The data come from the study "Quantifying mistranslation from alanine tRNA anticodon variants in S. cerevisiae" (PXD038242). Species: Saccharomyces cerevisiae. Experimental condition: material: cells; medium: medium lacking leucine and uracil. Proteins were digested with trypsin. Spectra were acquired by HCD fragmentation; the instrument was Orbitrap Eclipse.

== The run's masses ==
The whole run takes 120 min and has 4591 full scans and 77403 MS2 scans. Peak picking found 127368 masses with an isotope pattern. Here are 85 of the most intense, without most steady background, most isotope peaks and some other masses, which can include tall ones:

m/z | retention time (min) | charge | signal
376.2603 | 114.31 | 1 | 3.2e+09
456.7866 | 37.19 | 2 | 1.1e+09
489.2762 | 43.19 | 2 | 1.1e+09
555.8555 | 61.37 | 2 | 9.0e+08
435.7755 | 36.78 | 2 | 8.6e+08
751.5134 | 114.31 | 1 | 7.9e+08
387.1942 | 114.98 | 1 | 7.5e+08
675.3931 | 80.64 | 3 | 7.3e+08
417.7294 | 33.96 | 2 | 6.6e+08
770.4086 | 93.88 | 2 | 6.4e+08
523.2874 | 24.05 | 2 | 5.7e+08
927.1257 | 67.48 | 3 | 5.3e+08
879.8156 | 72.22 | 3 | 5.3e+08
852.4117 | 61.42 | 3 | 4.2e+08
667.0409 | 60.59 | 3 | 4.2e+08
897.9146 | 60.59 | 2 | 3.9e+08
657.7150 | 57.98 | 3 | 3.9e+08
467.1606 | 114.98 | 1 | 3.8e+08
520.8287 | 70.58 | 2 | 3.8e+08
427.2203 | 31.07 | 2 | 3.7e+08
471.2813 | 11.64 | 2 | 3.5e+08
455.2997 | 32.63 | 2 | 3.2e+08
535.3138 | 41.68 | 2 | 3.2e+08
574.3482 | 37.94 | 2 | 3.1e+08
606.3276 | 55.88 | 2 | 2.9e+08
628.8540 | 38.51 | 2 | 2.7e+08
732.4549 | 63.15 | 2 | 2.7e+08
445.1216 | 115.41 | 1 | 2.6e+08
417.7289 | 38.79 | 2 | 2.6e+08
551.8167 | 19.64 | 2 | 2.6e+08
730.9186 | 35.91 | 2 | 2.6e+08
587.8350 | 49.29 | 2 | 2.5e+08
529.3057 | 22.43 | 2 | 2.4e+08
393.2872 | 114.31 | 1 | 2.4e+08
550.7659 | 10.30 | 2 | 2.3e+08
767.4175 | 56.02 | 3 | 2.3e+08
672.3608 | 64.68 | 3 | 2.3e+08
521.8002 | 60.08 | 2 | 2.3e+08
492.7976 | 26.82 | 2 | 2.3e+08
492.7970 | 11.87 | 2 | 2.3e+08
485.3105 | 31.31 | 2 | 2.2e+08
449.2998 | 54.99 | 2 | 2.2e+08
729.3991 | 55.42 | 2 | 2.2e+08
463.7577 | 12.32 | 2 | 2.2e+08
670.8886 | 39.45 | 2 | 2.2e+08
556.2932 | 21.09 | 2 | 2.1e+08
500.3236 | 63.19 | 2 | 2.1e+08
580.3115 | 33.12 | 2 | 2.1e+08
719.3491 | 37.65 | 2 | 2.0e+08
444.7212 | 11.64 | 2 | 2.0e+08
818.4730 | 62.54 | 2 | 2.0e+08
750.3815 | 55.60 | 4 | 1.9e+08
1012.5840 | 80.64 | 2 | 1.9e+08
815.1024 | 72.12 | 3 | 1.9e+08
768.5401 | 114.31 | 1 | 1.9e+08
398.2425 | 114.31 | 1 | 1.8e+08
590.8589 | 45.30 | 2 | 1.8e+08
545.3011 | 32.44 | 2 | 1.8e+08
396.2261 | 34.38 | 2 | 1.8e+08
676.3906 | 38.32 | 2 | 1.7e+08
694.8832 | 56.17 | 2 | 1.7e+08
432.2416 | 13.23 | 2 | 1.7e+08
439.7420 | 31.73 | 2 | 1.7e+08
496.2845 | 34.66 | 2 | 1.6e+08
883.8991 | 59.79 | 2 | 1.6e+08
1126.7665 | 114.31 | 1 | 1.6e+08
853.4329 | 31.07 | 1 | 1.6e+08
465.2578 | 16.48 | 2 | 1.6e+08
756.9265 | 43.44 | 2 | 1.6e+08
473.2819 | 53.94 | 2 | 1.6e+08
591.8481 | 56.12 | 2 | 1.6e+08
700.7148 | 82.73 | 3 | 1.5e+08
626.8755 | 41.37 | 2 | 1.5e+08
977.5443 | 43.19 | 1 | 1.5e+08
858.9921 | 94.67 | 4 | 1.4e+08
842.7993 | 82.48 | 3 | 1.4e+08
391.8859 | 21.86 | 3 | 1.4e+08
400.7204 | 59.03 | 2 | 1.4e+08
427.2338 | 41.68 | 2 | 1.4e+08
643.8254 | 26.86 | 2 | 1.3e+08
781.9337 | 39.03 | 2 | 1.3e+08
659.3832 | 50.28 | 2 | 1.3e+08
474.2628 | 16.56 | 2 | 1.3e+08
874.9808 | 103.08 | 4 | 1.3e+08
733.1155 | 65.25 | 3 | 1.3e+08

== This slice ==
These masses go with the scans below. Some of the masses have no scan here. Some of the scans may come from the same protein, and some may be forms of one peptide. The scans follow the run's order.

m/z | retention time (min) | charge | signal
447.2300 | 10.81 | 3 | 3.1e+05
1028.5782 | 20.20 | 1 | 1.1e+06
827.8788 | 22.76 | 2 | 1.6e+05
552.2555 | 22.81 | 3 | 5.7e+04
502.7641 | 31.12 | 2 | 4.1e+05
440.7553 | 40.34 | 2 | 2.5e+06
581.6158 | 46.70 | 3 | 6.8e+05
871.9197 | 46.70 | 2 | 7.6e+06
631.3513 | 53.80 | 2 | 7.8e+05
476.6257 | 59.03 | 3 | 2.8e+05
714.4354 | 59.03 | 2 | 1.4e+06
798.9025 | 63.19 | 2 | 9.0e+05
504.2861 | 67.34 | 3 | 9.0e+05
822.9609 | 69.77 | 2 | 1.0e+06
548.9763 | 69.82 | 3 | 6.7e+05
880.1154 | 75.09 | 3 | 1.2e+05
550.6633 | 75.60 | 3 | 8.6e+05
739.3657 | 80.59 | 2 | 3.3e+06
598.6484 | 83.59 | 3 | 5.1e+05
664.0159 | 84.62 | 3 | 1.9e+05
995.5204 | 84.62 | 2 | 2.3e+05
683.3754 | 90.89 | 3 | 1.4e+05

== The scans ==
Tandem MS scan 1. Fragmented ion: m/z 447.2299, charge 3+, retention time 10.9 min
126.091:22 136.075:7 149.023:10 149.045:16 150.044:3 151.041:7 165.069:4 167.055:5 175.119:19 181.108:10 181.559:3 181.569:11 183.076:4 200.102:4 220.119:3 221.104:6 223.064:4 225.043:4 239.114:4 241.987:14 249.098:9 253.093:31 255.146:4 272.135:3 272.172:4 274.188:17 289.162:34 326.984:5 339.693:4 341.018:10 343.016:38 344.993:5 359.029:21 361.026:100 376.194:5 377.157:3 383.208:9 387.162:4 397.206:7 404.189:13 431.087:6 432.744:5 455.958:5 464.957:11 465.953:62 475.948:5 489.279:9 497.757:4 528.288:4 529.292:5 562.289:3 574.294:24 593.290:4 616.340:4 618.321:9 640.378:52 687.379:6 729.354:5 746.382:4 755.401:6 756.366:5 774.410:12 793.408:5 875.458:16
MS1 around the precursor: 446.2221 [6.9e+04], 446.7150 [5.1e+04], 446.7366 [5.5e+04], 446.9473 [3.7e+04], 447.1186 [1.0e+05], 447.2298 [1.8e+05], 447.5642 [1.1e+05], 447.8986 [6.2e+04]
Leading candidate: AQQHTSIK(ac)DNR
Certainty: secure, 99%
Matched peaks:
126.091 22 imm. K(ac)-NH3
136.075 7 unknown
149.023 10 unknown
149.045 16 unknown
150.044 3 unknown
151.041 7 unknown
165.069 4 unknown
167.055 5 unknown
175.119 19 y1
181.108 10 unknown
181.559 3 unknown
181.569 11 unknown
183.076 4 b2-NH3
200.102 4 b2
220.119 3 unknown
221.104 6 unknown
223.064 4 unknown
225.043 4 unknown
239.114 4 unknown
241.987 14 unknown
249.098 9 unknown
253.093 31 unknown
255.146 4 unknown
272.135 3 y2-NH3
272.172 4 unknown
274.188 17 unknown
289.162 34 y2
326.984 5 unknown
339.693 4 unknown
341.018 10 unknown
343.016 38 unknown
344.993 5 unknown
359.029 21 unknown
361.026 100 unknown
376.194 5 unknown
377.157 3 unknown
383.208 9 unknown
387.162 4 y3-NH3
397.206 7 unknown
404.189 13 y3
431.087 6 unknown
432.744 5 unknown
455.958 5 unknown
464.957 11 unknown
465.953 62 unknown
475.948 5 unknown
489.279 9 unknown
497.757 4 y8-H2O²⁺
528.288 4 unknown
529.292 5 unknown
562.289 3 unknown
574.294 24 y4
593.290 4 unknown
616.340 4 unknown
618.321 9 unknown
640.378 52 unknown
687.379 6 y5
729.354 5 unknown
746.382 4 unknown
755.401 6 unknown
756.366 5 unknown
774.410 12 y6
793.408 5 unknown
875.458 16 y7

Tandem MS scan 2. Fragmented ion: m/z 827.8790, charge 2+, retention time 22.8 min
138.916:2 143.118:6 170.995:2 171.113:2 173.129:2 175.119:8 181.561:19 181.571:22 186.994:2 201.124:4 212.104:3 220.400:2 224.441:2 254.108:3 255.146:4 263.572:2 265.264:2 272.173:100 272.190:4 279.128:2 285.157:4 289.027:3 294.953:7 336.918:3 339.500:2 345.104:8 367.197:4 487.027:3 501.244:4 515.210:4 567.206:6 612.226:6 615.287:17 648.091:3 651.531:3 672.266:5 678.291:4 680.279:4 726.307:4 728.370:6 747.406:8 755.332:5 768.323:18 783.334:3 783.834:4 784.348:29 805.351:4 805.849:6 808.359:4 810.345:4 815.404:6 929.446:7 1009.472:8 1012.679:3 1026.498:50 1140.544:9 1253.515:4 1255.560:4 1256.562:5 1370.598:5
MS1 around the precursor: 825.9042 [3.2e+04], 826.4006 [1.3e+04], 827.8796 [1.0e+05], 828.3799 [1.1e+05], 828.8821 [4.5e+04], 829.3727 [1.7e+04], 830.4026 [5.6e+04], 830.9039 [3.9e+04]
Leading candidate: GLNDDNPNSINNDPR
Certainty: secure, 99%
Matched peaks:
138.916 2 unknown
143.118 6 a2
170.995 2 unknown
171.113 2 b2
173.129 2 internal-SI-CO
175.119 8 y1
181.561 19 unknown
181.571 22 unknown
186.994 2 unknown
201.124 4 internal-SI
212.104 3 internal-NP
220.400 2 unknown
224.441 2 unknown
254.108 3 unknown
255.146 4 y2-NH3
263.572 2 unknown
265.264 2 unknown
272.173 100 y2
272.190 4 unknown
279.128 2 unknown
285.157 4 b3
289.027 3 unknown
294.953 7 unknown
336.918 3 unknown
339.500 2 unknown
345.104 8 internal-NDD
367.197 4 unknown
487.027 3 unknown
501.244 4 y4
515.210 4 b5
567.206 6 unknown
612.226 6 b6-NH3
615.287 17 y5
648.091 3 unknown
651.531 3 unknown
672.266 5 unknown
678.291 4 unknown
680.279 4 unknown
726.307 4 b7
728.370 6 y6
747.406 8 unknown
755.332 5 unknown
768.323 18 unknown
783.334 3 unknown
783.834 4 unknown
784.348 29 unknown
805.351 4 unknown
805.849 6 unknown
808.359 4 unknown
810.345 4 unknown
815.404 6 y7
929.446 7 y8
1009.472 8 y9-NH3
1012.679 3 unknown
1026.498 50 y9
1140.544 9 y10
1253.515 4 unknown
1255.560 4 y11
1256.562 5 y11 13C
1370.598 5 y12

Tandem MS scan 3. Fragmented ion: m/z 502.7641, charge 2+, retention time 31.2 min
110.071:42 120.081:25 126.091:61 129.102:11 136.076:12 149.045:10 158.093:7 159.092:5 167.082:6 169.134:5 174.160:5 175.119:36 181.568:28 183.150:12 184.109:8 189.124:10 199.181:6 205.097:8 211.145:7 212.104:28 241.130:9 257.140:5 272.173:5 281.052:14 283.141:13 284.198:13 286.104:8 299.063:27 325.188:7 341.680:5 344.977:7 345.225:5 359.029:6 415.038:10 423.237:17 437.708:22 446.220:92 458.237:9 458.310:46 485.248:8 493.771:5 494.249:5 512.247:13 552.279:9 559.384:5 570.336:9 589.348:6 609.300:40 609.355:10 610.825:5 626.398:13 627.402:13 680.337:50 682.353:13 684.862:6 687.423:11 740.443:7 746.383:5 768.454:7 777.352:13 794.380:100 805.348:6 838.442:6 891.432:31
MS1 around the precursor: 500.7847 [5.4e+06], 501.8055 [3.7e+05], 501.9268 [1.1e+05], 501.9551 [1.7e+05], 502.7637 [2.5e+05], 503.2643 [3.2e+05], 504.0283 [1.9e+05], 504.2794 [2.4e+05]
Leading candidate: LPNAGETFR
Certainty: secure, 99%
Matched peaks:
110.071 42 unknown
120.081 25 imm. F
126.091 61 unknown
129.102 11 unknown
136.076 12 unknown
149.045 10 unknown
158.093 7 y1-NH3
159.092 5 unknown
167.082 6 unknown
169.134 5 unknown
174.160 5 unknown
175.119 36 y1
181.568 28 unknown
183.150 12 a2
184.109 8 internal-PN-CO
189.124 10 unknown
199.181 6 unknown
205.097 8 unknown
211.145 7 b2
212.104 28 internal-PN
241.130 9 unknown
257.140 5 unknown
272.173 5 unknown
281.052 14 unknown
283.141 13 internal-PNA
284.198 13 unknown
286.104 8 unknown
299.063 27 unknown
325.188 7 b3
341.680 5 unknown
344.977 7 unknown
345.225 5 unknown
359.029 6 unknown
415.038 10 unknown
423.237 17 y3
437.708 22 y8-NH3²⁺
446.220 92 y8²⁺
458.237 9 unknown
458.310 46 unknown
485.248 8 unknown
493.771 5 unknown
494.249 5 p-NH3²⁺
512.247 13 unknown
552.279 9 y4
559.384 5 unknown
570.336 9 unknown
589.348 6 unknown
609.300 40 y5
609.355 10 unknown
610.825 5 unknown
626.398 13 unknown
627.402 13 unknown
680.337 50 y6
682.353 13 unknown
684.862 6 unknown
687.423 11 unknown
740.443 7 unknown
746.383 5 unknown
768.454 7 unknown
777.352 13 y7-NH3
794.380 100 y7
805.348 6 unknown
838.442 6 unknown
891.432 31 y8

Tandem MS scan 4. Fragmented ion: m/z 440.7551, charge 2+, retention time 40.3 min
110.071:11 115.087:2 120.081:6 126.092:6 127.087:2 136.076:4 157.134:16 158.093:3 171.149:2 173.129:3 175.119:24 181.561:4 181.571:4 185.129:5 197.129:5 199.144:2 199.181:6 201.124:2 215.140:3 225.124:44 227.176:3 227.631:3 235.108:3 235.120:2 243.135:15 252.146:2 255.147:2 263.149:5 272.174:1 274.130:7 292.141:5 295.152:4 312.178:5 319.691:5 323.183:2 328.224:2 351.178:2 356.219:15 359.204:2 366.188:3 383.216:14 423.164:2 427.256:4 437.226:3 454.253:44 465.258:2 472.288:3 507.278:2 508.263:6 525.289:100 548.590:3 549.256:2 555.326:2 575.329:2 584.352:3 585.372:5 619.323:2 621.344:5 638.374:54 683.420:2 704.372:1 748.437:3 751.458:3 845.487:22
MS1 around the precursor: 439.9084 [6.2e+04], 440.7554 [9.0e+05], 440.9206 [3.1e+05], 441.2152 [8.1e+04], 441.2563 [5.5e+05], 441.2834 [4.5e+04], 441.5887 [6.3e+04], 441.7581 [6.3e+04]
Leading candidate: (ac)-SILAAAHR
Certainty: probable, 90%
Matched peaks:
110.071 11 imm. H
115.087 2 unknown
120.081 6 unknown
126.092 6 unknown
127.087 2 unknown
136.076 4 unknown
157.134 16 internal-LA-CO
158.093 3 y1-NH3
171.149 2 unknown
173.129 3 unknown
175.119 24 y1
181.561 4 unknown
181.571 4 unknown
185.129 5 internal-LA
197.129 5 unknown
199.144 2 unknown
199.181 6 internal-IL-CO
201.124 2 unknown
215.140 3 a2
225.124 44 b2-H2O
227.176 3 internal-IL
227.631 3 y4²⁺
235.108 3 unknown
235.120 2 unknown
243.135 15 b2
252.146 2 unknown
255.147 2 unknown
263.149 5 y5²⁺
272.174 1 unknown
274.130 7 unknown
292.141 5 unknown
295.152 4 y2-NH3
312.178 5 y2
319.691 5 y6²⁺
323.183 2 unknown
328.224 2 a3
351.178 2 internal-AAAH
356.219 15 b3
359.204 2 unknown
366.188 3 y3-NH3
383.216 14 y3
423.164 2 unknown
427.256 4 b4
437.226 3 y4-NH3
454.253 44 y4
465.258 2 unknown
472.288 3 unknown
507.278 2 unknown
508.263 6 y5-NH3
525.289 100 y5
548.590 3 unknown
549.256 2 unknown
555.326 2 unknown
575.329 2 unknown
584.352 3 unknown
585.372 5 unknown
619.323 2 unknown
621.344 5 y6-NH3
638.374 54 y6
683.420 2 unknown
704.372 1 unknown
748.437 3 unknown
751.458 3 y7
845.487 22 unknown

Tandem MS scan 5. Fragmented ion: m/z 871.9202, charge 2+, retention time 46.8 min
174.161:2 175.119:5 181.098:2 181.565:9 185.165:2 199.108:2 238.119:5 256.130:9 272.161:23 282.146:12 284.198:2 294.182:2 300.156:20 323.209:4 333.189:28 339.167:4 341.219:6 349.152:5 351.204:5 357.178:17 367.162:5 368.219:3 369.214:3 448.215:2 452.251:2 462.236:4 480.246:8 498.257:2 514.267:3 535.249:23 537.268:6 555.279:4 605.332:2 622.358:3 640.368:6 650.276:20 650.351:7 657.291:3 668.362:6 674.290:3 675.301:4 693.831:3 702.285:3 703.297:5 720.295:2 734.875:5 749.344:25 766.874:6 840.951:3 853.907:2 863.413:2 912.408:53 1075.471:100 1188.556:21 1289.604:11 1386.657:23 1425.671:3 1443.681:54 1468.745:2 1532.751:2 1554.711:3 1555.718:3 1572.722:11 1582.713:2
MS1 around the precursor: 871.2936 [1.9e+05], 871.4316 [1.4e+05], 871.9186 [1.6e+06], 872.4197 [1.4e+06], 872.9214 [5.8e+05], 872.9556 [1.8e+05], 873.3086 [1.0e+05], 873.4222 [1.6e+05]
Leading candidate: K(ac)EGPTIYYVDSDGTR
Certainty: secure, 99%
Matched peaks:
174.161 2 unknown
175.119 5 y1
181.098 2 internal-PT-H2O
181.565 9 unknown
185.165 2 unknown
199.108 2 internal-PT
238.119 5 internal-GPT-H2O
256.130 9 internal-GPT
272.161 23 a2
282.146 12 b2-H2O
284.198 2 unknown
294.182 2 unknown
300.156 20 b2
323.209 4 unknown
333.189 28 y3
339.167 4 b3-H2O
341.219 6 unknown
349.152 5 unknown
351.204 5 unknown
357.178 17 b3
367.162 5 unknown
368.219 3 unknown
369.214 3 internal-GPTI
448.215 2 y4
452.251 2 unknown
462.236 4 unknown
480.246 8 unknown
498.257 2 unknown
514.267 3 unknown
535.249 23 y5
537.268 6 b5-H2O
555.279 4 b5
605.332 2 unknown
622.358 3 unknown
640.368 6 a6
650.276 20 y6
650.351 7 b6-H2O
657.291 3 unknown
668.362 6 b6
674.290 3 unknown
675.301 4 unknown
693.831 3 y12²⁺
702.285 3 unknown
703.297 5 unknown
720.295 2 unknown
734.875 5 unknown
749.344 25 y7
766.874 6 unknown
840.951 3 unknown
853.907 2 unknown
863.413 2 unknown
912.408 53 y8
1075.471 100 y9
1188.556 21 y10
1289.604 11 y11
1386.657 23 y12
1425.671 3 y13-H2O
1443.681 54 y13
1468.745 2 unknown
1532.751 2 unknown
1554.711 3 y14-H2O
1555.718 3 y14-H2O 13C
1572.722 11 y14
1582.713 2 unknown

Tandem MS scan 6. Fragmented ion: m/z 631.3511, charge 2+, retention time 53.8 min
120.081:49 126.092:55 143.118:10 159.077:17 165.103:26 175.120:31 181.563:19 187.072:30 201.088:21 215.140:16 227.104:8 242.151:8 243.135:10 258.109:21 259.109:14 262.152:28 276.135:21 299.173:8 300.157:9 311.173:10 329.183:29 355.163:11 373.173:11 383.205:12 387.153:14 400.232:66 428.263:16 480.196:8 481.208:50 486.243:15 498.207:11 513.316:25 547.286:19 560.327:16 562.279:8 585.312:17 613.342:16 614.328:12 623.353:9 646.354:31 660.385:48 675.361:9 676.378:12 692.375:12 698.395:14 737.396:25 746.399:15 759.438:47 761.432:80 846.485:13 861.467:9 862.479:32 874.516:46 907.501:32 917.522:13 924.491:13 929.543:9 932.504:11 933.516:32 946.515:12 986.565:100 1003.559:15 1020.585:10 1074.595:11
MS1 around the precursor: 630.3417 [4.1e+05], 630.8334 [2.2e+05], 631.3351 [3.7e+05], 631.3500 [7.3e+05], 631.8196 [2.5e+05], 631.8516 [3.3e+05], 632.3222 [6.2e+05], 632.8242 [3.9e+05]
Leading candidate: FQGGIIVAVDSR
Certainty: secure, 99%
Matched peaks:
120.081 49 imm. F
126.092 55 unknown
143.118 10 unknown
159.077 17 unknown
165.103 26 unknown
175.120 31 y1
181.563 19 unknown
187.072 30 unknown
201.088 21 unknown
215.140 16 unknown
227.104 8 unknown
242.151 8 unknown
243.135 10 unknown
258.109 21 unknown
259.109 14 b2-NH3
262.152 28 y2
276.135 21 b2
299.173 8 unknown
300.157 9 unknown
311.173 10 unknown
329.183 29 unknown
355.163 11 unknown
373.173 11 internal-AVDS
383.205 12 unknown
387.153 14 unknown
400.232 66 unknown
428.263 16 unknown
480.196 8 unknown
481.208 50 unknown
486.243 15 unknown
498.207 11 unknown
513.316 25 unknown
547.286 19 y5
560.327 16 unknown
562.279 8 unknown
585.312 17 unknown
613.342 16 unknown
614.328 12 unknown
623.353 9 unknown
646.354 31 y6
660.385 48 unknown
675.361 9 unknown
676.378 12 unknown
692.375 12 unknown
698.395 14 b7-NH3
737.396 25 unknown
746.399 15 unknown
759.438 47 y7
761.432 80 unknown
846.485 13 unknown
861.467 9 unknown
862.479 32 unknown
874.516 46 unknown
907.501 32 unknown
917.522 13 unknown
924.491 13 unknown
929.543 9 y9
932.504 11 unknown
933.516 32 unknown
946.515 12 unknown
986.565 100 y10
1003.559 15 unknown
1020.585 10 unknown
1074.595 11 unknown

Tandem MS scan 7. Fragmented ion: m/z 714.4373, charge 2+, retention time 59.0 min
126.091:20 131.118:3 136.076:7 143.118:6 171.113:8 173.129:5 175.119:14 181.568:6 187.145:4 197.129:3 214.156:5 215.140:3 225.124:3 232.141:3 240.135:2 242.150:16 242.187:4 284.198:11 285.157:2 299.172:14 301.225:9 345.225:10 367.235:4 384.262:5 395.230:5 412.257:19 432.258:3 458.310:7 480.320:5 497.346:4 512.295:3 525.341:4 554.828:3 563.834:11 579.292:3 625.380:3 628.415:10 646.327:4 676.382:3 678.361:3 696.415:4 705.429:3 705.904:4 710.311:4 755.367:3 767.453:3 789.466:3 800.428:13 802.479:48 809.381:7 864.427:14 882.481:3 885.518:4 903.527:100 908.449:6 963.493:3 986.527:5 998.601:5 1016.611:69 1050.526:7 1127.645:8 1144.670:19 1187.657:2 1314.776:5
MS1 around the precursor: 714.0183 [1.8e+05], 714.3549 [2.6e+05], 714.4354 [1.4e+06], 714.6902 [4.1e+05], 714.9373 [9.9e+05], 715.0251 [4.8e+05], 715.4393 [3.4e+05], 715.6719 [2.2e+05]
Leading candidate: LGLQLTSSK(ac)LK(ac)R
Certainty: probable, 90%
Matched peaks:
126.091 20 imm. K(ac)-NH3
131.118 3 unknown
136.076 7 unknown
143.118 6 a2
171.113 8 b2
173.129 5 unknown
175.119 14 y1
181.568 6 unknown
187.145 4 internal-LT-CO
197.129 3 internal-LT-H2O
214.156 5 internal-LQ-CO
215.140 3 internal-LT
225.124 3 unknown
232.141 3 unknown
240.135 2 unknown
242.150 16 internal-LQ
242.187 4 unknown
284.198 11 b3
285.157 2 unknown
299.172 14 internal-GLQ
301.225 9 unknown
345.225 10 y2
367.235 4 unknown
384.262 5 a4
395.230 5 b4-NH3
412.257 19 b4
432.258 3 unknown
458.310 7 y3
480.320 5 unknown
497.346 4 a5
512.295 3 unknown
525.341 4 b5
554.828 3 unknown
563.834 11 y9-H2O²⁺
579.292 3 unknown
625.380 3 unknown
628.415 10 y4
646.327 4 unknown
676.382 3 unknown
678.361 3 unknown
696.415 4 unknown
705.429 3 p-H2O²⁺
705.904 4 unknown
710.311 4 unknown
755.367 3 unknown
767.453 3 unknown
789.466 3 unknown
800.428 13 unknown
802.479 48 y6
809.381 7 unknown
864.427 14 unknown
882.481 3 unknown
885.518 4 y7-H2O
903.527 100 y7
908.449 6 unknown
963.493 3 unknown
986.527 5 unknown
998.601 5 y8-H2O
1016.611 69 y8
1050.526 7 unknown
1127.645 8 y9-NH3
1144.670 19 y9
1187.657 2 unknown
1314.776 5 y11

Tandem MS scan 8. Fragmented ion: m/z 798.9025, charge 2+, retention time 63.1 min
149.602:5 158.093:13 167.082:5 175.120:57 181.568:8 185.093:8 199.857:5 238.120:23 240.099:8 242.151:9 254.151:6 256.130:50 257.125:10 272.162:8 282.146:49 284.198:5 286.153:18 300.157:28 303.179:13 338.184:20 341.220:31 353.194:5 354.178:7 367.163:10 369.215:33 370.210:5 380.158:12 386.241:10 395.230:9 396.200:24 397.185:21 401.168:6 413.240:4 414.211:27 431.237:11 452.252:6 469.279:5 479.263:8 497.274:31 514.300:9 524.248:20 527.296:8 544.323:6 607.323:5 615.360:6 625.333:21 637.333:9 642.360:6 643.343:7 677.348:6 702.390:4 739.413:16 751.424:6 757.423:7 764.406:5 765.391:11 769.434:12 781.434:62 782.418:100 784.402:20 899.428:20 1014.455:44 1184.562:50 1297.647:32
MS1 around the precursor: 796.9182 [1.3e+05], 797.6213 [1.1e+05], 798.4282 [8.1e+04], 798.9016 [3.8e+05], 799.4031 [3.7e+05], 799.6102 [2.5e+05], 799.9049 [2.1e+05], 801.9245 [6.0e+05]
Leading candidate: EK(ac)IK(ac)DDFLGEYR
Certainty: probable, 85%
Matched peaks:
149.602 5 unknown
158.093 13 y1-NH3
167.082 5 unknown
175.120 57 y1
181.568 8 unknown
185.093 8 unknown
199.857 5 unknown
238.120 23 unknown
240.099 8 unknown
242.151 9 unknown
254.151 6 unknown
256.130 50 unknown
257.125 10 unknown
272.162 8 a2
282.146 49 b2-H2O
284.198 5 unknown
286.153 18 unknown
300.157 28 b2
303.179 13 unknown
338.184 20 y2
341.220 31 unknown
353.194 5 unknown
354.178 7 unknown
367.163 10 unknown
369.215 33 unknown
370.210 5 unknown
380.158 12 unknown
386.241 10 unknown
395.230 9 b3-H2O
396.200 24 unknown
397.185 21 unknown
401.168 6 internal-K(ac)DD
413.240 4 b3
414.211 27 unknown
431.237 11 unknown
452.252 6 unknown
469.279 5 unknown
479.263 8 unknown
497.274 31 unknown
514.300 9 unknown
524.248 20 y4
527.296 8 unknown
544.323 6 unknown
607.323 5 unknown
615.360 6 unknown
625.333 21 unknown
637.333 9 y5
642.360 6 unknown
643.343 7 unknown
677.348 6 unknown
702.390 4 unknown
739.413 16 unknown
751.424 6 unknown
757.423 7 unknown
764.406 5 unknown
765.391 11 unknown
769.434 12 unknown
781.434 62 unknown
782.418 100 unknown
784.402 20 y6
899.428 20 y7
1014.455 44 y8
1184.562 50 y9
1297.647 32 y10

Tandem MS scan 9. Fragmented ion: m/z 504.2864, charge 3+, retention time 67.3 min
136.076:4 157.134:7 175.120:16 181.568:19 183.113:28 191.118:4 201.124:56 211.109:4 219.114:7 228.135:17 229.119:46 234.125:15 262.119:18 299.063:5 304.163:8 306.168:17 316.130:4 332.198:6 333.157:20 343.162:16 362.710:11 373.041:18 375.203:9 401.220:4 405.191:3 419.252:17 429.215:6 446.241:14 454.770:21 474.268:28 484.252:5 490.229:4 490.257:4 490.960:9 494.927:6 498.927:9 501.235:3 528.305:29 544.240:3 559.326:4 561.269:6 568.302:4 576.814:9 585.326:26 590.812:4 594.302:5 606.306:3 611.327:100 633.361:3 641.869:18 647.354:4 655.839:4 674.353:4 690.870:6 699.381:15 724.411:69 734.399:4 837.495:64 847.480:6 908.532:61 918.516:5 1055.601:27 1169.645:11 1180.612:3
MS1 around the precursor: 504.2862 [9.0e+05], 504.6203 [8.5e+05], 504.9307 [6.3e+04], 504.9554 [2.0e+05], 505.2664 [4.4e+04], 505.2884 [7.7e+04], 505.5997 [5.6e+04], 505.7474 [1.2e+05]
Leading candidate: LDLNFALIHK(ac)ER
Certainty: secure, 99%
Matched peaks:
136.076 4 unknown
157.134 7 unknown
175.120 16 y1
181.568 19 unknown
183.113 28 unknown
191.118 4 internal-FA-CO
201.124 56 a2
211.109 4 b2-H2O
219.114 7 internal-FA
228.135 17 internal-LN
229.119 46 b2
234.125 15 internal-NF-CO
262.119 18 internal-NF
299.063 5 unknown
304.163 8 y2
306.168 17 y4²⁺
316.130 4 unknown
332.198 6 internal-FAL
333.157 20 internal-NFA
343.162 16 internal-DLN
362.710 11 y5²⁺
373.041 18 unknown
375.203 9 internal-LNF
401.220 4 unknown
405.191 3 unknown
419.252 17 y6²⁺
429.215 6 unknown
446.241 14 internal-LNFA
454.770 21 y7²⁺
474.268 28 y3
484.252 5 unknown
490.229 4 internal-DLNF
490.257 4 unknown
490.960 9 unknown
494.927 6 unknown
498.927 9 unknown
501.235 3 unknown
528.305 29 y8²⁺
544.240 3 unknown
559.326 4 unknown
561.269 6 unknown
568.302 4 unknown
576.814 9 y9-NH3²⁺
585.326 26 y9²⁺
590.812 4 unknown
594.302 5 y4-NH3
606.306 3 unknown
611.327 100 y4
633.361 3 y10-NH3²⁺
641.869 18 y10²⁺
647.354 4 unknown
655.839 4 unknown
674.353 4 b6
690.870 6 y11-NH3²⁺
699.381 15 y11²⁺
724.411 69 y5
734.399 4 unknown
837.495 64 y6
847.480 6 unknown
908.532 61 y7
918.516 5 unknown
1055.601 27 y8
1169.645 11 y9
1180.612 3 unknown

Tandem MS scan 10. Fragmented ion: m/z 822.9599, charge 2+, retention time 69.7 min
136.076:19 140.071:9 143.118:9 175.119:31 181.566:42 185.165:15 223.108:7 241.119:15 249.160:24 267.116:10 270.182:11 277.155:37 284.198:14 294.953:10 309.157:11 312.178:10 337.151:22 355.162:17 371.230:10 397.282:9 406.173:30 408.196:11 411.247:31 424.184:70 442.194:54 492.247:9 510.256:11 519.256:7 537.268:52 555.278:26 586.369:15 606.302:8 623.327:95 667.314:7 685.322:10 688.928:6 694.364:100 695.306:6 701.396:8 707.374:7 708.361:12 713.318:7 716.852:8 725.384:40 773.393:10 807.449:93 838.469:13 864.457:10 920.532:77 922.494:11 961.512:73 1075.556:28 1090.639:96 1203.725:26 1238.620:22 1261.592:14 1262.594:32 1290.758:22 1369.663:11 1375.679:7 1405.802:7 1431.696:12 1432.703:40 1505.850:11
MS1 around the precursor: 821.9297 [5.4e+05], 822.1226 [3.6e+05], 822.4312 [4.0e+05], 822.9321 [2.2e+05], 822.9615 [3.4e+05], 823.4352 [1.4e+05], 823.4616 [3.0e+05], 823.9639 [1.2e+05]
Leading candidate: (ac)-PTNSIK(ac)LLAPDVHR
Certainty: secure, 99%
Matched peaks:
136.076 19 unknown
140.071 9 b1
143.118 9 imm. K(ac)
175.119 31 y1
181.566 42 unknown
185.165 15 unknown
223.108 7 b2-H2O
241.119 15 b2
249.160 24 unknown
267.116 10 unknown
270.182 11 unknown
277.155 37 unknown
284.198 14 internal-IK(ac)
294.953 10 unknown
309.157 11 unknown
312.178 10 y2
337.151 22 b3-H2O
355.162 17 b3
371.230 10 internal-SIK(ac)
397.282 9 internal-IK(ac)L
406.173 30 unknown
408.196 11 unknown
411.247 31 y3
424.184 70 b4-H2O
442.194 54 b4
492.247 9 unknown
510.256 11 unknown
519.256 7 unknown
537.268 52 b5-H2O
555.278 26 b5
586.369 15 unknown
606.302 8 y5-NH3
623.327 95 y5
667.314 7 unknown
685.322 10 unknown
688.928 6 unknown
694.364 100 y6
695.306 6 unknown
701.396 8 unknown
707.374 7 b6-H2O
708.361 12 b6-NH3
713.318 7 unknown
716.852 8 unknown
725.384 40 b6
773.393 10 unknown
807.449 93 y7
838.469 13 b7
864.457 10 unknown
920.532 77 y8
922.494 11 unknown
961.512 73 unknown
1075.556 28 unknown
1090.639 96 y9
1203.725 26 y10
1238.620 22 unknown
1261.592 14 unknown
1262.594 32 unknown
1290.758 22 y11
1369.663 11 unknown
1375.679 7 unknown
1405.802 7 unknown
1431.696 12 unknown
1432.703 40 unknown
1505.850 11 y13

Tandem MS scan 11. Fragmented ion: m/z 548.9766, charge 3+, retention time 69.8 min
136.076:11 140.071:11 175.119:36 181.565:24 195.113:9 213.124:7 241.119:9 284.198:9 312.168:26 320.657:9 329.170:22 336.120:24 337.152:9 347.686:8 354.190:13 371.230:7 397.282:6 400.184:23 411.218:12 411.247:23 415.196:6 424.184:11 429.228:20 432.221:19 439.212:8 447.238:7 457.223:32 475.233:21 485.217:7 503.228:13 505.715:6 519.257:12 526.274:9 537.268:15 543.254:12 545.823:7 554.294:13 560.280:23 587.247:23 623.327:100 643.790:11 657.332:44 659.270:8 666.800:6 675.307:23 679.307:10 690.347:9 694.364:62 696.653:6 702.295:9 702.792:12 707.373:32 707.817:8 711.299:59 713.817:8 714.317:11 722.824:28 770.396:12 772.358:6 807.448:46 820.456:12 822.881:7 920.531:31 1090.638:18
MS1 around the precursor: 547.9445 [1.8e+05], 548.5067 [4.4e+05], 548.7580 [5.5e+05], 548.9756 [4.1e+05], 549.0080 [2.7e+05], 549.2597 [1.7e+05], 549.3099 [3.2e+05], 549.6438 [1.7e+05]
Same neutral mass as scan 10, in a different charge state and at about the same time. Shared peaks include scan 10's b2, y1, y3, y5, y6, y7, y8 and y9.
Leading candidate: (ac)-PTNSIK(ac)LLAPDVHR
Certainty: secure, 99%
Matched peaks:
136.076 11 unknown
140.071 11 b1
175.119 36 y1
181.565 24 unknown
195.113 9 unknown
213.124 7 a2
241.119 9 b2
284.198 9 internal-IK(ac)
312.168 26 y5²⁺
320.657 9 unknown
329.170 22 unknown
336.120 24 unknown
337.152 9 b3-H2O
347.686 8 y6²⁺
354.190 13 b6-H2O²⁺
371.230 7 internal-SIK(ac)
397.282 6 internal-IK(ac)L
400.184 23 unknown
411.218 12 unknown
411.247 23 y3
415.196 6 unknown
424.184 11 b4-H2O
429.228 20 unknown
432.221 19 unknown
439.212 8 unknown
447.238 7 unknown
457.223 32 unknown
475.233 21 unknown
485.217 7 unknown
503.228 13 unknown
505.715 6 unknown
519.257 12 unknown
526.274 9 y4
537.268 15 b5-H2O
543.254 12 unknown
545.823 7 y9²⁺
554.294 13 unknown
560.280 23 unknown
587.247 23 unknown
623.327 100 y5
643.790 11 unknown
657.332 44 unknown
659.270 8 unknown
666.800 6 unknown
675.307 23 unknown
679.307 10 unknown
690.347 9 unknown
694.364 62 y6
696.653 6 unknown
702.295 9 unknown
702.792 12 unknown
707.373 32 b6-H2O
707.817 8 unknown
711.299 59 unknown
713.817 8 unknown
714.317 11 unknown
722.824 28 unknown
770.396 12 unknown
772.358 6 unknown
807.448 46 y7
820.456 12 b7-H2O
822.881 7 unknown
920.531 31 y8
1090.638 18 y9

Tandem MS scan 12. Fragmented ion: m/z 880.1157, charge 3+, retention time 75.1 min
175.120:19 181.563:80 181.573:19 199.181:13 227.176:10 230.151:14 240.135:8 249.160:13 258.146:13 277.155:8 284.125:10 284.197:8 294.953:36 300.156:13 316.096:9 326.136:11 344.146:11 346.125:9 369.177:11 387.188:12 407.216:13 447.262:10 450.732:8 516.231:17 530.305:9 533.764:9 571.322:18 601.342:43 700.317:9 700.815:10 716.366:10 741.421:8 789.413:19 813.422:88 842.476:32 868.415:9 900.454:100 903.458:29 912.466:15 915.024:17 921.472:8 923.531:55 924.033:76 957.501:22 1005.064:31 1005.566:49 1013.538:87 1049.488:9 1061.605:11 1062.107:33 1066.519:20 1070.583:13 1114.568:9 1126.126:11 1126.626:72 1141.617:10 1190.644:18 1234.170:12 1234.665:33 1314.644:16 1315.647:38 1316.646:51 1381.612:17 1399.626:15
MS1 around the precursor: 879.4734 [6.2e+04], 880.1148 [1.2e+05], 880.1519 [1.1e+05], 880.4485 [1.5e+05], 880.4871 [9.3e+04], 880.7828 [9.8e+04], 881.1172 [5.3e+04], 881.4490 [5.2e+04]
Leading candidate: YIK(ac)ENVNYMDSIIISPDAGGAK(ac)R
Certainty: favoured, 70%
Matched peaks:
175.120 19 y1
181.563 80 unknown
181.573 19 unknown
199.181 13 internal-II-CO
227.176 10 internal-II
230.151 14 unknown
240.135 8 unknown
249.160 13 a2
258.146 13 unknown
277.155 8 b2
284.125 10 internal-PDA
284.197 8 internal-IK(ac)
294.953 36 unknown
300.156 13 internal-K(ac)E
316.096 9 unknown
326.136 11 unknown
344.146 11 unknown
346.125 9 unknown
369.177 11 unknown
387.188 12 unknown
407.216 13 y8²⁺
447.262 10 b3
450.732 8 y9²⁺
516.231 17 unknown
530.305 9 y5
533.764 9 b8²⁺
571.322 18 unknown
601.342 43 y6
700.317 9 b11²⁺
700.815 10 b11²⁺ 13C
716.366 10 y7
741.421 8 unknown
789.413 19 b6
813.422 88 y8
842.476 32 unknown
868.415 9 unknown
900.454 100 y9
903.458 29 b7
912.466 15 unknown
915.024 17 unknown
921.472 8 unknown
923.531 55 unknown
924.033 76 unknown
957.501 22 unknown
1005.064 31 unknown
1005.566 49 unknown
1013.538 87 y10
1049.488 9 b8-NH3
1061.605 11 unknown
1062.107 33 unknown
1066.519 20 b8
1070.583 13 unknown
1114.568 9 unknown
1126.126 11 unknown
1126.626 72 y11
1141.617 10 unknown
1190.644 18 unknown
1234.170 12 unknown
1234.665 33 unknown
1314.644 16 unknown
1315.647 38 unknown
1316.646 51 unknown
1381.612 17 b11-H2O
1399.626 15 b11

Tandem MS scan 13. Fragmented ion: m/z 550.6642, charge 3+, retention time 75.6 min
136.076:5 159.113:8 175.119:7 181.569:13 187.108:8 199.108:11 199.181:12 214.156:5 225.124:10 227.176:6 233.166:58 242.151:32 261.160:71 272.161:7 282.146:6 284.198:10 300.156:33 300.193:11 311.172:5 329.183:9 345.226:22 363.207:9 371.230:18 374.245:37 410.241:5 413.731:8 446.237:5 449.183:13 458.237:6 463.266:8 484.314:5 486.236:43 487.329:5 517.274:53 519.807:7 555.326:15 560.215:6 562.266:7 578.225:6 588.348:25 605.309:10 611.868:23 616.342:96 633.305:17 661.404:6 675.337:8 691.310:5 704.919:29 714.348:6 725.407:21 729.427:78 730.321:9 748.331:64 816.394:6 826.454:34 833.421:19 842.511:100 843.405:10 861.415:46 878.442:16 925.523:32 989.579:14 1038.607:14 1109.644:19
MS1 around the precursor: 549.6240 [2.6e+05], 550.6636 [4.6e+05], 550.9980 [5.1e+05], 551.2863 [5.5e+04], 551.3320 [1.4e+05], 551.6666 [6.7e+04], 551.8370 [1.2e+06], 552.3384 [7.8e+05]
Leading candidate: AK(ac)SVIAIVTHGVLSGR
Certainty: secure, 98%
Matched peaks:
136.076 5 unknown
159.113 8 unknown
175.119 7 y1
181.569 13 unknown
187.108 8 unknown
199.108 11 unknown
199.181 12 unknown
214.156 5 a2
225.124 10 b2-NH3
227.176 6 unknown
233.166 58 unknown
242.151 32 b2
261.160 71 unknown
272.161 7 unknown
282.146 6 unknown
284.198 10 internal-VIA
300.156 33 unknown
300.193 11 internal-SVI
311.172 5 b3-H2O
329.183 9 b3
345.226 22 unknown
363.207 9 y7²⁺
371.230 18 internal-SVIA
374.245 37 unknown
410.241 5 b4-H2O
413.731 8 y8²⁺
446.237 5 unknown
449.183 13 unknown
458.237 6 unknown
463.266 8 y9²⁺
484.314 5 unknown
486.236 43 unknown
487.329 5 unknown
517.274 53 unknown
519.807 7 y10²⁺
555.326 15 y11²⁺
560.215 6 unknown
562.266 7 unknown
578.225 6 unknown
588.348 25 y6
605.309 10 unknown
611.868 23 y12²⁺
616.342 96 unknown
633.305 17 unknown
661.404 6 y13²⁺
675.337 8 unknown
691.310 5 unknown
704.919 29 y14²⁺
714.348 6 unknown
725.407 21 y7
729.427 78 b15-H2O²⁺
730.321 9 unknown
748.331 64 unknown
816.394 6 unknown
826.454 34 y8
833.421 19 unknown
842.511 100 unknown
843.405 10 unknown
861.415 46 unknown
878.442 16 unknown
925.523 32 y9
989.579 14 unknown
1038.607 14 y10
1109.644 19 y11

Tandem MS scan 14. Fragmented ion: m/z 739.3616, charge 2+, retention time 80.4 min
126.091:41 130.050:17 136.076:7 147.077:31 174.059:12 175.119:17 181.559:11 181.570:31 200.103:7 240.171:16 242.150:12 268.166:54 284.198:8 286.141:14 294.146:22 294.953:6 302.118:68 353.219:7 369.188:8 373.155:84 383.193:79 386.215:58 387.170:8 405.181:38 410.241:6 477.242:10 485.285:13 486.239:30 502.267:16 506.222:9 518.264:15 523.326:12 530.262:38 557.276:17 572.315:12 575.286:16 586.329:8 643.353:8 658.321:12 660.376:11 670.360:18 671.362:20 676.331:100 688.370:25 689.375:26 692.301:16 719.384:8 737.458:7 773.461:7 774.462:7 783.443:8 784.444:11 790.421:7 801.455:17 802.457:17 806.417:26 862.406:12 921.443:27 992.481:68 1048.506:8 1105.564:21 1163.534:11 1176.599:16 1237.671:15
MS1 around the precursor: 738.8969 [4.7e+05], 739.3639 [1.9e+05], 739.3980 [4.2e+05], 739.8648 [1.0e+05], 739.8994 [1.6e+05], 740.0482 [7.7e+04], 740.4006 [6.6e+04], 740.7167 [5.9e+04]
Leading candidate: (ac)-MQAIADSFSVPNR
Certainty: secure, 99%
Matched peaks:
126.091 41 unknown
130.050 17 unknown
136.076 7 unknown
147.077 31 unknown
174.059 12 b1
175.119 17 y1
181.559 11 unknown
181.570 31 unknown
200.103 7 unknown
240.171 16 unknown
242.150 12 unknown
268.166 54 unknown
284.198 8 unknown
286.141 14 unknown
294.146 22 unknown
294.953 6 unknown
302.118 68 b2
353.219 7 unknown
369.188 8 y3-NH3
373.155 84 b3
383.193 79 unknown
386.215 58 y3
387.170 8 unknown
405.181 38 unknown
410.241 6 unknown
477.242 10 unknown
485.285 13 y4
486.239 30 b4
502.267 16 unknown
506.222 9 unknown
518.264 15 unknown
523.326 12 unknown
530.262 38 unknown
557.276 17 b5
572.315 12 y5
575.286 16 unknown
586.329 8 unknown
643.353 8 unknown
658.321 12 unknown
660.376 11 unknown
670.360 18 unknown
671.362 20 unknown
676.331 100 unknown
688.370 25 unknown
689.375 26 unknown
692.301 16 unknown
719.384 8 y6
737.458 7 unknown
773.461 7 unknown
774.462 7 unknown
783.443 8 unknown
784.444 11 unknown
790.421 7 unknown
801.455 17 unknown
802.457 17 unknown
806.417 26 y7
862.406 12 unknown
921.443 27 y8
992.481 68 y9
1048.506 8 unknown
1105.564 21 y10
1163.534 11 unknown
1176.599 16 y11
1237.671 15 unknown

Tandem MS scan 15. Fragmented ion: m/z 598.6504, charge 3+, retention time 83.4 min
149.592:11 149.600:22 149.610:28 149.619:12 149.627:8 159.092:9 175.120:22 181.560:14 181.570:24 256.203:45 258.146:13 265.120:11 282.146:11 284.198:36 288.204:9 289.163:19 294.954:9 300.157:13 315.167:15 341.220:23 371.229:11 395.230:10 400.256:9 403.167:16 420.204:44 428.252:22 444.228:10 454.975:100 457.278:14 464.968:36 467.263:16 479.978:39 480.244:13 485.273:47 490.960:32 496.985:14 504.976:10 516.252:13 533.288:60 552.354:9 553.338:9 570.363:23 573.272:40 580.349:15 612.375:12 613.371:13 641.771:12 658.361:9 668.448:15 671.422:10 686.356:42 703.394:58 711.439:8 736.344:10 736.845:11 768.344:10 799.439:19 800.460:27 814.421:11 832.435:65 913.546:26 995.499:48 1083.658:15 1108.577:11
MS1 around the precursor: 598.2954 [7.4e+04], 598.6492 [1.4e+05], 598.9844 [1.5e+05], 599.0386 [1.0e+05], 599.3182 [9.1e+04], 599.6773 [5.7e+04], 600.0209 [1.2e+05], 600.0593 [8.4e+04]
Leading candidate: K(ac)IC(cam)ELLYEK(ac)LMNR
Certainty: probable, 90%
Matched peaks:
149.592 11 unknown
149.600 22 unknown
149.610 28 unknown
149.619 12 unknown
149.627 8 unknown
159.092 9 unknown
175.120 22 y1
181.560 14 unknown
181.570 24 unknown
256.203 45 a2
258.146 13 unknown
265.120 11 unknown
282.146 11 unknown
284.198 36 b2
288.204 9 unknown
289.163 19 y2
294.954 9 unknown
300.157 13 unknown
315.167 15 unknown
341.220 23 unknown
371.229 11 unknown
395.230 10 unknown
400.256 9 unknown
403.167 16 internal-IC(cam)E
420.204 44 y3
428.252 22 unknown
444.228 10 b3
454.975 100 unknown
457.278 14 unknown
464.968 36 unknown
467.263 16 unknown
479.978 39 unknown
480.244 13 unknown
485.273 47 unknown
490.960 32 unknown
496.985 14 unknown
504.976 10 unknown
516.252 13 internal-IC(cam)EL
533.288 60 y4
552.354 9 unknown
553.338 9 unknown
570.363 23 unknown
573.272 40 b4
580.349 15 unknown
612.375 12 unknown
613.371 13 unknown
641.771 12 unknown
658.361 9 a5
668.448 15 unknown
671.422 10 unknown
686.356 42 b5
703.394 58 y5
711.439 8 unknown
736.344 10 unknown
736.845 11 unknown
768.344 10 unknown
799.439 19 b6
800.460 27 unknown
814.421 11 y6-H2O
832.435 65 y6
913.546 26 unknown
995.499 48 y7
1083.658 15 unknown
1108.577 11 y8

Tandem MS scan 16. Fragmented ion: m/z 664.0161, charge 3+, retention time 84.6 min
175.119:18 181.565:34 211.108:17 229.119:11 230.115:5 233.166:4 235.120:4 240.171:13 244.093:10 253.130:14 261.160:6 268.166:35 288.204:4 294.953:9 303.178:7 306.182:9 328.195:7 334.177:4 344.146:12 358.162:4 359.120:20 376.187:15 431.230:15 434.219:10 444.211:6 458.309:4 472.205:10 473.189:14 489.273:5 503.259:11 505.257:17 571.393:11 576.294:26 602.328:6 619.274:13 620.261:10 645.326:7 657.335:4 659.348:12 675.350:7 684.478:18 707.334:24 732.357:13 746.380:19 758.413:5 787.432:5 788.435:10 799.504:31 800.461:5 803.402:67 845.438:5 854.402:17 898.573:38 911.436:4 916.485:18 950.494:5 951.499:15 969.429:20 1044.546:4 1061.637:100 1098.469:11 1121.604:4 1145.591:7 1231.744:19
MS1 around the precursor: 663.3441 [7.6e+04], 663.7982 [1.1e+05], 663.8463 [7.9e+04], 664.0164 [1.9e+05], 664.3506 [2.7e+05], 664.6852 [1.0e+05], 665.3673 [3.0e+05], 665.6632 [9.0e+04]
Leading candidate: DQDIFIITQIGSGVVNDR
Certainty: secure, 99%
Matched peaks:
175.119 18 y1
181.565 34 unknown
211.108 17 unknown
229.119 11 unknown
230.115 5 unknown
233.166 4 unknown
235.120 4 unknown
240.171 13 unknown
244.093 10 b2
253.130 14 unknown
261.160 6 unknown
268.166 35 unknown
288.204 4 unknown
294.953 9 unknown
303.178 7 unknown
306.182 9 unknown
328.195 7 unknown
334.177 4 unknown
344.146 12 unknown
358.162 4 unknown
359.120 20 b3
376.187 15 internal-DIF
431.230 15 unknown
434.219 10 unknown
444.211 6 a4
458.309 4 unknown
472.205 10 b4
473.189 14 unknown
489.273 5 internal-DIFI
503.259 11 y4
505.257 17 unknown
571.393 11 unknown
576.294 26 unknown
602.328 6 y5
619.274 13 b5
620.261 10 unknown
645.326 7 unknown
657.335 4 unknown
659.348 12 y6
675.350 7 unknown
684.478 18 unknown
707.334 24 unknown
732.357 13 b6
746.380 19 y7
758.413 5 unknown
787.432 5 unknown
788.435 10 unknown
799.504 31 unknown
800.461 5 unknown
803.402 67 y8
845.438 5 b7
854.402 17 unknown
898.573 38 unknown
911.436 4 unknown
916.485 18 y9
950.494 5 unknown
951.499 15 unknown
969.429 20 unknown
1044.546 4 y10
1061.637 100 unknown
1098.469 11 unknown
1121.604 4 unknown
1145.591 7 y11
1231.744 19 unknown

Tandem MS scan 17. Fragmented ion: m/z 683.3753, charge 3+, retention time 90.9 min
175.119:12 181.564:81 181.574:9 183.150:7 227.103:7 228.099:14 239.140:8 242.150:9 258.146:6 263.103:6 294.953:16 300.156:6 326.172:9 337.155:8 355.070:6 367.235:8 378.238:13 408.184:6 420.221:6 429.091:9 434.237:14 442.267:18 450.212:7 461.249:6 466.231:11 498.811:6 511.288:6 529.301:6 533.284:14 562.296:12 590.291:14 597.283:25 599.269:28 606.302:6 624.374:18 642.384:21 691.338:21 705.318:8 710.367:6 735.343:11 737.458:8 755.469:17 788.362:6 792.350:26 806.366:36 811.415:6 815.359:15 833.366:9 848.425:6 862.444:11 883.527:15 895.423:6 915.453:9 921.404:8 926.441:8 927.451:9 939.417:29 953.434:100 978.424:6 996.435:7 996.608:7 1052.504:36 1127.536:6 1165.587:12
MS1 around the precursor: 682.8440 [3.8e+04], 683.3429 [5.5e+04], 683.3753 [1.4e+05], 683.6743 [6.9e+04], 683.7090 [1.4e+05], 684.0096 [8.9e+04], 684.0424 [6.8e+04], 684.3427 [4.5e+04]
Leading candidate: SK(ac)K(ac)TLLQLVFDEQSTAR
Certainty: favoured, 80%
Matched peaks:
175.119 12 y1
181.564 81 unknown
181.574 9 unknown
183.150 7 unknown
227.103 7 unknown
228.099 14 unknown
239.140 8 unknown
242.150 9 internal-LQ
258.146 6 b2
263.103 6 internal-FD
294.953 16 unknown
300.156 6 unknown
326.172 9 unknown
337.155 8 unknown
355.070 6 unknown
367.235 8 unknown
378.238 13 b6²⁺
408.184 6 unknown
420.221 6 unknown
429.091 9 unknown
434.237 14 y4
442.267 18 b7²⁺
450.212 7 unknown
461.249 6 unknown
466.231 11 unknown
498.811 6 b8²⁺
511.288 6 b4-H2O
529.301 6 b4
533.284 14 unknown
562.296 12 y5
590.291 14 unknown
597.283 25 unknown
599.269 28 unknown
606.302 6 unknown
624.374 18 b5-H2O
642.384 21 b5
691.338 21 y6
705.318 8 unknown
710.367 6 unknown
735.343 11 unknown
737.458 8 b6-H2O
755.469 17 b6
788.362 6 y7-H2O
792.350 26 unknown
806.366 36 y7
811.415 6 unknown
815.359 15 unknown
833.366 9 unknown
848.425 6 unknown
862.444 11 unknown
883.527 15 b7
895.423 6 unknown
915.453 9 unknown
921.404 8 unknown
926.441 8 unknown
927.451 9 unknown
939.417 29 unknown
953.434 100 y8
978.424 6 unknown
996.435 7 unknown
996.608 7 b8
1052.504 36 y9
1127.536 6 unknown
1165.587 12 y10

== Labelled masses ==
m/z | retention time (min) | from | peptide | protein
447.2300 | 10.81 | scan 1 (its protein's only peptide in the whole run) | AQQHTSIK(ac)DNR | MSN2 (rests on one peptide)
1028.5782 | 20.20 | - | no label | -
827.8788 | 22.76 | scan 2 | GLNDDNPNSINNDPR | TEA1
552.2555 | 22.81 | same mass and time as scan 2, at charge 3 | GLNDDNPNSINNDPR | TEA1
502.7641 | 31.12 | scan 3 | LPNAGETFR | RBK1
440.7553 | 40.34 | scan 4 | (ac)-SILAAAHR | PRE2
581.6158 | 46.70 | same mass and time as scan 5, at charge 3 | K(ac)EGPTIYYVDSDGTR | PRE2
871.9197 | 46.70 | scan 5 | K(ac)EGPTIYYVDSDGTR | PRE2
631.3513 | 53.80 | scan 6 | FQGGIIVAVDSR | PRE2
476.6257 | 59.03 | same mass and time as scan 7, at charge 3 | LGLQLTSSK(ac)LK(ac)R | PRS3
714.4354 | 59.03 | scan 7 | LGLQLTSSK(ac)LK(ac)R | PRS3
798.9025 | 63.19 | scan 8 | EK(ac)IK(ac)DDFLGEYR | RBK1
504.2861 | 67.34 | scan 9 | LDLNFALIHK(ac)ER | PRS3 (or a close relative)
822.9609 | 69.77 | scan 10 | (ac)-PTNSIK(ac)LLAPDVHR | PRS3
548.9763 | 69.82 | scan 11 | (ac)-PTNSIK(ac)LLAPDVHR | PRS3
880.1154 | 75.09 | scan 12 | YIK(ac)ENVNYMDSIIISPDAGGAK(ac)R (uncertain) | PRS3, if the peptide is right
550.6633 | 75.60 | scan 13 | AK(ac)SVIAIVTHGVLSGR | PRS3
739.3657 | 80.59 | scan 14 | (ac)-MQAIADSFSVPNR | PRE2
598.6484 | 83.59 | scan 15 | K(ac)IC(cam)ELLYEK(ac)LMNR | RBK1
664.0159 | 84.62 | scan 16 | DQDIFIITQIGSGVVNDR | PRS3
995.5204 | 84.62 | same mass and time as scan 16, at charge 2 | DQDIFIITQIGSGVVNDR | PRS3
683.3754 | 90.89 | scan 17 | SK(ac)K(ac)TLLQLVFDEQSTAR (uncertain) | TEA1, if the peptide is right

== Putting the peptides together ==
- Scans 3, 8 and 15: 3 peptides of Ribokinase (RBK1, P25332). These scans cover residues 20-28 and 215-239 of its 333 residues.
- Scans 4, 5, 6 and 14: 4 peptides of Proteasome subunit beta type-5 (PRE2, P30656). These scans cover residues 1-13, 83-94, 182-196 and 235-242 of its 287 residues.
- Scans 7, 9, 10, 11, 13 and 16: 5 peptides of Ribose-phosphate pyrophosphokinase 3 (PRS3, P38689). These scans cover residues 2-15, 25-36, 52-69, 187-198 and 243-258 of its 320 residues. 1 of the peptides could also come from a close relative. Scan 12 may belong here too.